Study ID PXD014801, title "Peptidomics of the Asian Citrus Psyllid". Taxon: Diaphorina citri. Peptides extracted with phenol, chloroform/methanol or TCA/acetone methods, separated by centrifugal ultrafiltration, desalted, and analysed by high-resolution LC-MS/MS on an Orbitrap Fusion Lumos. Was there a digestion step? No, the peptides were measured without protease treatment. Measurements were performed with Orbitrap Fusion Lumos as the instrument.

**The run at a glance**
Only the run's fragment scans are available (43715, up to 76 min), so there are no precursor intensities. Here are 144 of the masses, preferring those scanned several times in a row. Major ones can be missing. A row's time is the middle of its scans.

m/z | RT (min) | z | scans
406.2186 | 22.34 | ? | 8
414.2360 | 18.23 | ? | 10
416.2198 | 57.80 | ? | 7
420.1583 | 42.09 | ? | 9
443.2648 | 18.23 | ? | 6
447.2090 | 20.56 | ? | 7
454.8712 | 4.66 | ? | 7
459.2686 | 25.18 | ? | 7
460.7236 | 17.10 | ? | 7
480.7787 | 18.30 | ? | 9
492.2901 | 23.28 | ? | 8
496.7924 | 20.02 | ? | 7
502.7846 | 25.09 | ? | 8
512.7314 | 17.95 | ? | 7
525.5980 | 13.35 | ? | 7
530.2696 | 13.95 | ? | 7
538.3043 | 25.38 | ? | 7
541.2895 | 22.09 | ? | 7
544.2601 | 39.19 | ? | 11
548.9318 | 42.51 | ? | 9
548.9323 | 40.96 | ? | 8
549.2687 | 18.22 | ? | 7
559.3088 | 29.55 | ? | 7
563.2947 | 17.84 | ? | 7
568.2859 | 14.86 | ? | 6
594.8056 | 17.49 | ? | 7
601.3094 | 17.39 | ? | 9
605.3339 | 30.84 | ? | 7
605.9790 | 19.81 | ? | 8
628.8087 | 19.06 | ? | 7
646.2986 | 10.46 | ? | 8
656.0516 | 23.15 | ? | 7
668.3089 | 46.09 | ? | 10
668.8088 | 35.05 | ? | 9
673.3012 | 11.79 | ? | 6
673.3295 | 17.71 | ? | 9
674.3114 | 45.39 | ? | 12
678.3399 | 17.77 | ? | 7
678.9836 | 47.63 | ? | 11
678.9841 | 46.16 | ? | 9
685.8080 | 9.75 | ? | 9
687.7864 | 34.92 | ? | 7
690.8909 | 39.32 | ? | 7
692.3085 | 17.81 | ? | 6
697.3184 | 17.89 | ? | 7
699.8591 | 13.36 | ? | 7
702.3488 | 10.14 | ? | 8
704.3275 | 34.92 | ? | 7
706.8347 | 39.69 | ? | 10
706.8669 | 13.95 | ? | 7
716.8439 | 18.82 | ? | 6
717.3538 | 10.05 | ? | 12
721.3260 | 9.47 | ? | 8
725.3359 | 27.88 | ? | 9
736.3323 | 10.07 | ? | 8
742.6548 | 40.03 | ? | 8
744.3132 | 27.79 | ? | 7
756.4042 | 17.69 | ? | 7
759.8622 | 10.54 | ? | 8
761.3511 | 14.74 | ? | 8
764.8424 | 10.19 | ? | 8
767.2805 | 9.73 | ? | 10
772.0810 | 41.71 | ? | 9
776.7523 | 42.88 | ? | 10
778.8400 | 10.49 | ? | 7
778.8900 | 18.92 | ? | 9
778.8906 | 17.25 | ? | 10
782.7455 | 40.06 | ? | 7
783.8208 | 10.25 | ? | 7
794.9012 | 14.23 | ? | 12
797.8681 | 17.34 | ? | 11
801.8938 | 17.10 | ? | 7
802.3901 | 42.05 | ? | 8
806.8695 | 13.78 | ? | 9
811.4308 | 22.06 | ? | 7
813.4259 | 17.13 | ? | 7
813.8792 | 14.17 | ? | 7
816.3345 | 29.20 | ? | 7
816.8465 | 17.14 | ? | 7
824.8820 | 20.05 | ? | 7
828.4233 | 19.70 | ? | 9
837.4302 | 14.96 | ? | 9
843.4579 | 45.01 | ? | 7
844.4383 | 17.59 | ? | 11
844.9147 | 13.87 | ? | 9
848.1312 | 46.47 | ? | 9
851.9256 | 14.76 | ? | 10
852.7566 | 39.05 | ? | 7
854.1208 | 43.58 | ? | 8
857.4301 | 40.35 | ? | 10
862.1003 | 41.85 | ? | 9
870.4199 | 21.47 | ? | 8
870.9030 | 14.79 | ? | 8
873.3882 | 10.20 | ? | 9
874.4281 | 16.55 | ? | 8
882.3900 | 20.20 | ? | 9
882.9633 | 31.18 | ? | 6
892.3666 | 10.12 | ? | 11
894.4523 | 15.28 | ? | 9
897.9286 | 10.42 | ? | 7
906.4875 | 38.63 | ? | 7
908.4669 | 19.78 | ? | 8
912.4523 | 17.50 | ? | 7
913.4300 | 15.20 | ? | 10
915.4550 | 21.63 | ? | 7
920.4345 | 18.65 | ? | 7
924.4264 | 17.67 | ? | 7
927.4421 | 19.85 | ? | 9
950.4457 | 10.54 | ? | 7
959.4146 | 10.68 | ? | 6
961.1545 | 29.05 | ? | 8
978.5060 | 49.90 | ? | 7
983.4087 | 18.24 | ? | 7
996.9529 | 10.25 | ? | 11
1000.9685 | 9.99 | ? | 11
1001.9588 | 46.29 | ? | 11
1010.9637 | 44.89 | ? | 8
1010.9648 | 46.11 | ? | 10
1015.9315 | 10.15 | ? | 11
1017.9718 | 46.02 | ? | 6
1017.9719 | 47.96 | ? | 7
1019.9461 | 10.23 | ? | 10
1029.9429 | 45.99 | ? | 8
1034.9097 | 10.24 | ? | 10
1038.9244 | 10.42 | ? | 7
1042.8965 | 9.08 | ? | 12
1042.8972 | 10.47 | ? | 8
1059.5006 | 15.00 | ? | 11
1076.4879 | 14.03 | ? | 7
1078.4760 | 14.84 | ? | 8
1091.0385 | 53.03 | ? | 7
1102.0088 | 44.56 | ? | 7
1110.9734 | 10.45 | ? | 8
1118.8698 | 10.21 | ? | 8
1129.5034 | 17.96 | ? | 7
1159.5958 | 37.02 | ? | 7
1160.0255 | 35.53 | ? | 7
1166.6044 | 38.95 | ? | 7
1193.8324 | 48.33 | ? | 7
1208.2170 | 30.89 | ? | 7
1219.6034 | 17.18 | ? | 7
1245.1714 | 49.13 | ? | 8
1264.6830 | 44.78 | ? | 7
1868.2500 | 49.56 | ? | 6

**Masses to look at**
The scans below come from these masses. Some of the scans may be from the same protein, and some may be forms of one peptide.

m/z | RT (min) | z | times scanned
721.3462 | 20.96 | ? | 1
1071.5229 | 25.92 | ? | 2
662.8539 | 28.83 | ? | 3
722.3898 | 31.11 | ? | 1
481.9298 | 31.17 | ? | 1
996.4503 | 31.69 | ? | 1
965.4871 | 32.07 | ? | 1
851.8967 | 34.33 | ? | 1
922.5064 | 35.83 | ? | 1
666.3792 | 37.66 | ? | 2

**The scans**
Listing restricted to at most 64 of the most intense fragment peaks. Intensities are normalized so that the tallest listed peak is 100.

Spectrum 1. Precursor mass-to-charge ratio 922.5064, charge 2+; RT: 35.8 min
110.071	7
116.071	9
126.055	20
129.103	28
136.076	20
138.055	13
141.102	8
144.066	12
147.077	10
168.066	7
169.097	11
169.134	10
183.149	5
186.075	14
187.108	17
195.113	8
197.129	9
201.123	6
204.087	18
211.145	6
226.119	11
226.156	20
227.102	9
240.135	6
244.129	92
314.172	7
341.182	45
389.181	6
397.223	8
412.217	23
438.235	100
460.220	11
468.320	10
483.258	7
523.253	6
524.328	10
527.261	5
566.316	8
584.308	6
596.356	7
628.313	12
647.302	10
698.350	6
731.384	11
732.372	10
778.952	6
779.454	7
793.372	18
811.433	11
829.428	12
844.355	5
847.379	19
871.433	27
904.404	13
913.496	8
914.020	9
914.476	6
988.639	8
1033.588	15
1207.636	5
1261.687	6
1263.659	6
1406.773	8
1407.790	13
Best match: EGTPKANLPWLAKPPPQ [confident, 99%]
Ions assigned: 438.24: y4, 244.13: y2, 341.18: y3, 1033.59: y9, 226.12: y2-18, 811.43: b8, 147.08: y1, 227.10: y2-17, 397.22: internal LPW, 1406.77: b13, 913.50: precursor-18(2+), 779.45: y14(2+) 13C, 596.36: internal PWLAK, 584.31: b6, 778.95: y14(2+), 698.35: b7

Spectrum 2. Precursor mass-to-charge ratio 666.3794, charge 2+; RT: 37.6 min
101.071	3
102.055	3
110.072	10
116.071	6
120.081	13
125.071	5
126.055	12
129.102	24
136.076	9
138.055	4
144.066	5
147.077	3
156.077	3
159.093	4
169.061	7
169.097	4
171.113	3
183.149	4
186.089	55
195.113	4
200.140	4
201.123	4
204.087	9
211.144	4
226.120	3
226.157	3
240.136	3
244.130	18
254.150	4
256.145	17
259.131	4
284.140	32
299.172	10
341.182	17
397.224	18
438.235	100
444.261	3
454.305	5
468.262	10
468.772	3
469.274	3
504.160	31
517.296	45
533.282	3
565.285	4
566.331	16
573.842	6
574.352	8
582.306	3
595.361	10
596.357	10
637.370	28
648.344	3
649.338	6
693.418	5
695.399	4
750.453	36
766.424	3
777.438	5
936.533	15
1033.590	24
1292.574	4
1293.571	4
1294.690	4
Against scan 1, this peptide measures about 512.25 Da lighter. The peaks in common include that scan's y1, y2, y3, y4 and y9. Moved by the same mass: scan 1's b8 to 299.17 (b3 here).
Best match: ANLPWLAKPPPQ [confident, 99%]
Ions assigned: 438.24: y4, 186.09: b2, 517.30: y9(2+), 750.45: y7, 284.14: internal PW, 637.37: y6, 1033.59: y9, 244.13: y2, 397.22: internal LPW, 256.15: internal PW-28, 341.18: y3, 566.33: y5, 936.53: y8, 468.26: internal PWLA, 596.36: internal PWLAK, 299.17: b3, 169.06: b2-17, 573.84: y10(2+), 200.14: internal AK, 195.11: internal PP, 159.09: imm W, 211.14: internal LP, 695.40: b6, 183.15: internal LP-28, 565.29: b5-17, 469.27: y8(2+) 13C, 226.12: y2-18, 147.08: y1, 226.16: internal KP, 468.77: y8(2+), 766.42: b7, 101.07: imm Q, 582.31: b5

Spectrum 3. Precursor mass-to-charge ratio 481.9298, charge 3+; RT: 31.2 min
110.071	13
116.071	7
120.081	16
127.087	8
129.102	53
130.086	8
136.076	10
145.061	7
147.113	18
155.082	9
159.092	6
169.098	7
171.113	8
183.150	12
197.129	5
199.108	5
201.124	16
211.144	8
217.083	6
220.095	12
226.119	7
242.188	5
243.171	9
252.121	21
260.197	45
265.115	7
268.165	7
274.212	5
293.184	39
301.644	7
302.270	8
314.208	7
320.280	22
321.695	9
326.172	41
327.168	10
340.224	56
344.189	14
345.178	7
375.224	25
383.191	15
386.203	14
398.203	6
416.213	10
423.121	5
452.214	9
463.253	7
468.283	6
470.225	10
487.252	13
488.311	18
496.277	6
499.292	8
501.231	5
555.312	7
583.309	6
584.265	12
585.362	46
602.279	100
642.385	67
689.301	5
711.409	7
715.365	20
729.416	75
Best match: TDKAADISGPLDLK [confident, 99%]
Ions assigned: 602.28: b6, 729.42: y7, 642.39: y6, 129.10: y1-18, 585.36: y5, 260.20: y2, 326.17: internal PLD, 293.18: y5(2+), 375.22: y3, 715.37: b7, 488.31: y4, 147.11: y1, 201.12: internal IS, 383.19: internal GPLD, 386.20: internal DKAA, 487.25: b5, 183.15: internal PL-28, 584.27: b6-18, 327.17: b3-18, 416.21: b4, 470.23: b5-17, 155.08: internal GP, 321.70: y6(2+), 243.17: y2-17, 211.14: internal PL, 130.09: y1-17, 127.09: internal GP-28, 145.06: internal SG, 345.18: b3, 268.17: internal GPL, 711.41: y7-18, 301.64: b6(2+), 398.20: b4-18, 217.08: b2, 242.19: y2-18

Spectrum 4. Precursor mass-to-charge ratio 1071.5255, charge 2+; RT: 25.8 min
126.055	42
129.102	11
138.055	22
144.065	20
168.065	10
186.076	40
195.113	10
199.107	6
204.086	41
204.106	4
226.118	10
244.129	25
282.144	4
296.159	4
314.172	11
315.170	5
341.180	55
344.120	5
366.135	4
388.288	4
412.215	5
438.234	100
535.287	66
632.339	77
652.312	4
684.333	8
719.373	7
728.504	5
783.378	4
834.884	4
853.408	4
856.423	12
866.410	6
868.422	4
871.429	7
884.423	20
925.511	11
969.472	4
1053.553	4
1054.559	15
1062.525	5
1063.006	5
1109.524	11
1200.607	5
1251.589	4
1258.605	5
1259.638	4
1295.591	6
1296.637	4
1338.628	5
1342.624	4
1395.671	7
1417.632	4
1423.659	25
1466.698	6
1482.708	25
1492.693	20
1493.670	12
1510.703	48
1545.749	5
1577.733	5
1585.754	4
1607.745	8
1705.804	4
Best match: TAPQRDNTPQWQSPPPPPQ [confident, 99%]
Ions assigned: 438.23: y4, 632.34: y6, 535.29: y5, 341.18: y3, 1510.70: b13, 1423.66: b12, 244.13: y2, 1482.71: a13, 1492.69: b13-18, 884.42: b8, 1493.67: b13-17, 856.42: a8, 1109.52: b10, 195.11: internal PP, 226.12: y2-18, 1607.75: b14, 1395.67: a12, 719.37: y7, 1295.59: b11, 199.11: internal TP, 866.41: b8-18, 1258.61: y11, 1063.01: precursor-17(2+), 1062.53: precursor-18(2+), 1342.62: y12-17, 783.38: b7, 282.14: internal SPP, 652.31: b6-17

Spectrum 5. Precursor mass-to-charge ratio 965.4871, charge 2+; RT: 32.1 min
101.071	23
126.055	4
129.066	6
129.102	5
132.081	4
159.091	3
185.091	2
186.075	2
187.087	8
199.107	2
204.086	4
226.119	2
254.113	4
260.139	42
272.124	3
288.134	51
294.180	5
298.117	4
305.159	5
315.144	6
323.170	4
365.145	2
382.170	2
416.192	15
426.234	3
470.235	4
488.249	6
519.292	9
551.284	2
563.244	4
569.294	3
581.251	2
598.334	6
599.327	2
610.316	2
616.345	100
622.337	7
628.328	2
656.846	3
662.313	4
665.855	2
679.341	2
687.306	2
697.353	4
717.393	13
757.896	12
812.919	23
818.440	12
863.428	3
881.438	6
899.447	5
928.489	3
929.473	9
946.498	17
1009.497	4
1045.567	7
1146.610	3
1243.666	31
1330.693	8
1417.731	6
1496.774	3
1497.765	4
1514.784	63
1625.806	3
Best match: TWQPSSPTVQTTPPQFK [confident, 99%]
Ions assigned: 616.35: y5, 1514.78: y14, 288.13: b2, 260.14: a2, 1243.67: y11, 101.07: imm Q, 812.92: y15-18(2+), 946.50: y8, 416.19: b3, 717.39: y6, 818.44: y7, 757.90: y14(2+), 519.29: y4, 929.47: y8-17, 1330.69: y12, 622.34: y11(2+), 1045.57: y9, 1417.73: y13, 315.14: internal WQ, 294.18: y2, 129.10: y1-18, 254.11: internal PSS-18, 323.17: internal PPQ, 1497.77: y14-17, 1496.77: y14-18, 569.29: internal PSSPTV, 656.85: y12-18(2+), 272.12: internal PSS, 426.23: internal PTVQ, 1146.61: y10, 159.09: imm W, 1625.81: y15-17, 928.49: y8-18, 665.86: y12(2+), 226.12: internal QP, 628.33: internal PTVQTT, 199.11: internal PT, 687.31: b6, 185.09: internal PS

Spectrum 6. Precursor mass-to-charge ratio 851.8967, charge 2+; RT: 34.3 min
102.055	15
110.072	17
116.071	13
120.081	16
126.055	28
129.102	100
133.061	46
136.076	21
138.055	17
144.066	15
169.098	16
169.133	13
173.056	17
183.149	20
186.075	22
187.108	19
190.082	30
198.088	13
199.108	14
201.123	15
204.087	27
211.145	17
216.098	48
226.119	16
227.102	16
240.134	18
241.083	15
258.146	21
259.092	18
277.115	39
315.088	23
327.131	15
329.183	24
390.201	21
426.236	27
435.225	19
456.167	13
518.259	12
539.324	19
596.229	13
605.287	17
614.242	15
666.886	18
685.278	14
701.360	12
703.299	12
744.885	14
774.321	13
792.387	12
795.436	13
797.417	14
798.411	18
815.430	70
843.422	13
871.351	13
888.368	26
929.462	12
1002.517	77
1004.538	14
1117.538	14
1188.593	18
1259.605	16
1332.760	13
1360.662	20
Best match: EESQSAAANPLSQLSGN [confident, 99%]
Ions assigned: 815.43: y8, 133.06: y1, 277.12: y3, 190.08: y2, 426.24: internal PLSQ, 888.37: b9, 329.18: internal LSQ, 258.15: internal LSG, 390.20: y4, 259.09: b2, 798.41: y8-17, 240.13: internal LSG-18, 605.29: y6, 173.06: y2-17, 102.06: a1, 614.24: b6-18, 241.08: b2-18, 797.42: y8-18, 685.28: b7-18, 774.32: b8, 871.35: b9-17, 456.17: b4-18, 929.46: y9, 518.26: y5, 703.30: b7

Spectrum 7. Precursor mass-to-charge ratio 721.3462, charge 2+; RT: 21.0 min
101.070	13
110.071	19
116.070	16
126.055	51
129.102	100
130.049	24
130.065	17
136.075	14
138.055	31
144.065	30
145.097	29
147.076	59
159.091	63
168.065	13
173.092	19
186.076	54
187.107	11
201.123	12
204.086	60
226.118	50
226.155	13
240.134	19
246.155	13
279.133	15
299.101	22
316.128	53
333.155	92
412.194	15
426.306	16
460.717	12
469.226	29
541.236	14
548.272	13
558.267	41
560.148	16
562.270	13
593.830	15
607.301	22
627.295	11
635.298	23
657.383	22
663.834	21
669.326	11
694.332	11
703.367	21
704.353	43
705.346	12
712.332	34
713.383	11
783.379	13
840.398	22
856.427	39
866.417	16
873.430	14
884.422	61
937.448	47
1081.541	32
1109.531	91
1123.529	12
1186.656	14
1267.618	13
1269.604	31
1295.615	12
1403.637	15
Against scan 4, the neutral mass is about 700.36 Da lighter. The peaks in common include that scan's b7, b8, b10 and b11.
Best match: TAPQRDNTPQWQ [confident, 99%]
Ions assigned: 333.16: y2, 1109.53: b10, 159.09: imm W, 884.42: b8, 147.08: y1, 316.13: y2-17, 558.27: y4, 856.43: a8, 712.33: precursor-18(2+), 1081.54: a10, 1269.60: y10, 145.10: a2, 130.05: y1-17, 635.30: y10(2+), 173.09: b2, 866.42: b8-18, 412.19: internal PQW, 541.24: y4-17, 101.07: imm Q, 783.38: b7, 1267.62: a11, 1295.62: b11, 669.33: b6

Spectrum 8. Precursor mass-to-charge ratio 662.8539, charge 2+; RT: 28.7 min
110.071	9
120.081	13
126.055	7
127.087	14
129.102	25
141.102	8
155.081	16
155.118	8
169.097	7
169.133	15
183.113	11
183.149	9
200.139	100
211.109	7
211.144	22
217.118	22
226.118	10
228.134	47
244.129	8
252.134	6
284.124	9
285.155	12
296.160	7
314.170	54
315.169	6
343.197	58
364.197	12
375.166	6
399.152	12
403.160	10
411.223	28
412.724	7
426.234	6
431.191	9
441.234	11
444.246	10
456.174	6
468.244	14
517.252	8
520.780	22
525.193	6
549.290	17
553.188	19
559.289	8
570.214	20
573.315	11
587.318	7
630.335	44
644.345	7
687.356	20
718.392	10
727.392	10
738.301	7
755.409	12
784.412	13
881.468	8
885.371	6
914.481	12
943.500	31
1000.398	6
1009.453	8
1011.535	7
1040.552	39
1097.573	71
Best match: NIGPPQHIGPPPT [confident, 99%]
Ions assigned: 200.14: a2, 1097.57: y11, 314.17: y3, 228.13: b2, 630.34: internal PPQHIG, 1040.55: y10, 943.50: y9, 411.22: y4, 520.78: y10(2+), 217.12: y2, 549.29: y11(2+), 155.08: internal GP, 127.09: internal GP-28, 468.24: y5, 914.48: b9, 364.20: b4-18, 285.16: b3, 573.32: internal PPQHI, 226.12: internal PQ, 718.39: y7, 110.07: imm H, 1011.54: b10, 211.11: b2-17, 296.16: y3-18, 252.13: internal GPP

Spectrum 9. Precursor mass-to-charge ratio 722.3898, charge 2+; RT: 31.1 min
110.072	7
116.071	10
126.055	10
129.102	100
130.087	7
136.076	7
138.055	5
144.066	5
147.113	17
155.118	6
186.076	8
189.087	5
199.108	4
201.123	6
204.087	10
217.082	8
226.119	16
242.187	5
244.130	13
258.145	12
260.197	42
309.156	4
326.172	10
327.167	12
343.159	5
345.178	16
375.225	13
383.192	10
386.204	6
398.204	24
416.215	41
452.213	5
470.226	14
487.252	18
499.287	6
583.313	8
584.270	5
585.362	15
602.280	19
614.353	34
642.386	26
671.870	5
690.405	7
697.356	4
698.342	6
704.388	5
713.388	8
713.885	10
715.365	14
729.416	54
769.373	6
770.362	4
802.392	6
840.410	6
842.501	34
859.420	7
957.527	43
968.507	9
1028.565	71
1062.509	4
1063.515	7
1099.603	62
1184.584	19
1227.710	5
The same neutral mass as scan 3, in a different charge state and at about the same time. Shared peaks include scan 3's b6, b7, y1, y2, y3, y5, y6 and y7.
Best match: TDKAADISGPLDLK [confident, 99%]
Ions assigned: 129.10: y1-18, 1028.57: y10, 1099.60: y11, 729.42: y7, 957.53: y9, 260.20: y2, 416.22: b4, 842.50: y8, 614.35: y12(2+), 642.39: y6, 398.20: b4-18, 1184.58: b12, 602.28: b6, 487.25: b5, 147.11: y1, 345.18: b3, 585.36: y5, 470.23: b5-17, 715.37: b7, 375.23: y3, 244.13: internal DK, 327.17: b3-18, 258.15: internal ISG, 713.89: precursor-18(2+) 13C, 326.17: internal PLD, 383.19: internal GPLD, 713.39: precursor-18(2+), 217.08: b2, 130.09: y1-17, 859.42: b9, 698.34: b7-17, 386.20: internal DKAA, 802.39: b8, 201.12: internal IS, 671.87: y13(2+), 584.27: b6-18, 189.09: a2, 242.19: y2-18, 697.36: b7-18

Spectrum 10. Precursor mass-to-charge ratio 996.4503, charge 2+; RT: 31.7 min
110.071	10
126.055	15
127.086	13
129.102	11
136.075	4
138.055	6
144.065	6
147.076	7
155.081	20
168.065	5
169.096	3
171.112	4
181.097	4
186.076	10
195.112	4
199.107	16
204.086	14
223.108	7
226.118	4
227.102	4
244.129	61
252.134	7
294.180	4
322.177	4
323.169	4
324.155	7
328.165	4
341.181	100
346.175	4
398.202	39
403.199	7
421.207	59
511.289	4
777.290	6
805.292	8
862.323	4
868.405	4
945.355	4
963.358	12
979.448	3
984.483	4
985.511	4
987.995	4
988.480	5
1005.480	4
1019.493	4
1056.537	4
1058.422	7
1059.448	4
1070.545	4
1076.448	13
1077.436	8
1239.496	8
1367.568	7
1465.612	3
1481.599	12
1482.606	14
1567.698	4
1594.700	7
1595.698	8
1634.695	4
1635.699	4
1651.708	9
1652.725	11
Best match: DMNSYGHGTIYQNIGPPQ [confident, 99%]
Ions assigned: 341.18: y3, 244.13: y2, 398.20: y4, 155.08: internal GP, 1482.61: b13 13C, 1076.45: b10, 127.09: internal GP-28, 963.36: b9, 1481.60: b13, 1652.73: b15 13C, 110.07: imm H, 1651.71: b15, 805.29: b7, 1595.70: b14 13C, 1239.50: b11, 1367.57: b12, 1594.70: b14, 1058.42: b10-18, 147.08: y1, 252.13: internal GPP, 324.16: y3-17, 945.36: b9-18, 136.08: imm Y, 323.17: y3-18, 171.11: internal IG, 1635.70: b15-17 13C, 195.11: internal PP, 226.12: y2-18, 227.10: y2-17, 862.32: b8, 511.29: y5, 1634.70: b15-17

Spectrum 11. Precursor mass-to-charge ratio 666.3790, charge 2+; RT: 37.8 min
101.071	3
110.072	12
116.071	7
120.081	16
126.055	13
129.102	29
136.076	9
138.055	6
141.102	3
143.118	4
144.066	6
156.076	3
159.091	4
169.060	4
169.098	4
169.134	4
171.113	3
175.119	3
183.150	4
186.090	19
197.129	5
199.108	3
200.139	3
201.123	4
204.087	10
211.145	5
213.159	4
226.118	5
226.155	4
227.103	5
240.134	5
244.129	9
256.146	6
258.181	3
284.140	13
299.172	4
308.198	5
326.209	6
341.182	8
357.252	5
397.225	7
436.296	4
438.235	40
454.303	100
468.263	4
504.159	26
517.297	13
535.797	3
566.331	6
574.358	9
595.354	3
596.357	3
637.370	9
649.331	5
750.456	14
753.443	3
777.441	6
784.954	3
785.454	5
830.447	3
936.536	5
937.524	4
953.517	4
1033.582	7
The same precursor as scan 2 and at about the same time. The peaks in common include scan 2's y3, y4, y5, y6, y7, y8, y9 and y9(2+).
Best match: ANLPWLAKPPPQ [confident, 99%]
Ions assigned: 438.24: y4, 186.09: b2, 750.46: y7, 517.30: y9(2+), 637.37: y6, 244.13: y2, 341.18: y3, 1033.58: y9, 397.23: internal LPW, 566.33: y5, 936.54: y8, 226.12: y2-18, 227.10: y2-17, 159.09: imm W, 468.26: internal PWLA, 299.17: b3, 169.06: b2-17, 596.36: internal PWLAK, 101.07: imm Q

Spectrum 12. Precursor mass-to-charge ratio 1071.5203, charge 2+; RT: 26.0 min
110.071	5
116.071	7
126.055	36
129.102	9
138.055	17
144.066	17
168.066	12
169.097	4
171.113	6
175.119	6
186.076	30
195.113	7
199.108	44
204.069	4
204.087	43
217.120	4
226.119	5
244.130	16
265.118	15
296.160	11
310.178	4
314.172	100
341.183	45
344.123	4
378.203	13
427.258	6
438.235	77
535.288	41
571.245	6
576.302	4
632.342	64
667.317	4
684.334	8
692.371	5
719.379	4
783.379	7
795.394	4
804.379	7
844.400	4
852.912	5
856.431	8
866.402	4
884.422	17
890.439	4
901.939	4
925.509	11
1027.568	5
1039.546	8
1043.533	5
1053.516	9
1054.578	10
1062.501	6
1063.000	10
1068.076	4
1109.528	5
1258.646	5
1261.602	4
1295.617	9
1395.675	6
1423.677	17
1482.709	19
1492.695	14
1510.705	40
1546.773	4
The same precursor as scan 4 and at about the same time. Recurring here: scan 4's b12, b13, y2, y3, y4, y5, y6 and y7.
Best match: TAPQRDNTPQWQSPPPPPQ [confident, 99%]
Ions assigned: 438.24: y4, 632.34: y6, 341.18: y3, 199.11: internal TP, 535.29: y5, 1510.71: b13, 1482.71: a13, 884.42: b8, 1423.68: b12, 244.13: y2, 1492.70: b13-18, 1063.00: precursor-17(2+), 1295.62: b11, 856.43: a8, 783.38: b7, 195.11: internal PP, 804.38: b14(2+), 171.11: internal TP-28, 1395.68: a12, 226.12: y2-18, 1109.53: b10, 852.91: b15(2+), 844.40: b15-17(2+), 719.38: y7, 866.40: b8-18, 169.10: internal AP

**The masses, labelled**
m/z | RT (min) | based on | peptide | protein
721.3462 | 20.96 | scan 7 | TAPQRDNTPQWQ | Activating signal cointegrator 1 complex subunit 2 homolog (A0A1S3CZB2)
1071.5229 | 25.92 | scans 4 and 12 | TAPQRDNTPQWQSPPPPPQ | Activating signal cointegrator 1 complex subunit 2 homolog (A0A1S3CZB2)
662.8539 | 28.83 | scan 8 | NIGPPQHIGPPPT | LOW QUALITY PROTEIN: spectrin beta chain, non-erythrocytic 1-like (A0A3Q0IWI8)
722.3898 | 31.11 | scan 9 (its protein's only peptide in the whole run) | TDKAADISGPLDLK | NADH dehydrogenase [ubiquinone] iron-sulfur protein 4, mitochondrial (A0A3Q0INC3) (rests on one peptide)
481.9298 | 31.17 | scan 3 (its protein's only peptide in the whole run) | TDKAADISGPLDLK | NADH dehydrogenase [ubiquinone] iron-sulfur protein 4, mitochondrial (A0A3Q0INC3) (rests on one peptide)
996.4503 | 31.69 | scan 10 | DMNSYGHGTIYQNIGPPQ | LOW QUALITY PROTEIN: spectrin beta chain, non-erythrocytic 1-like (A0A3Q0IWI8)
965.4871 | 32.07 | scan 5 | TWQPSSPTVQTTPPQFK | Activating signal cointegrator 1 complex subunit 2 homolog (A0A1S3CZB2)
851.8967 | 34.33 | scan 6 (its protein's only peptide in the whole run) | EESQSAAANPLSQLSGN | Uncharacterized protein LOC108252840 (A0A1S4EFY8) (rests on one peptide)
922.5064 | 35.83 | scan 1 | EGTPKANLPWLAKPPPQ | Activating signal cointegrator 1 complex subunit 2 homolog (A0A1S3CZB2)
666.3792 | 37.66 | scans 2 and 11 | ANLPWLAKPPPQ | Activating signal cointegrator 1 complex subunit 2 homolog (A0A1S3CZB2)

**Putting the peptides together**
- Scans 1, 2, 4, 5, 7, 11 and 12: 5 peptides of Activating signal cointegrator 1 complex subunit 2 homolog (LOC103508170, A0A1S3CZB2). These scans cover residues 36-52 and 206-241 of its 349 residues.
- Scans 8 and 10: 2 peptides of LOW QUALITY PROTEIN: spectrin beta chain, non-erythrocytic 1-like (LOC103510935, A0A3Q0IWI8). These scans cover residues 3803-3827 of its 3894 residues.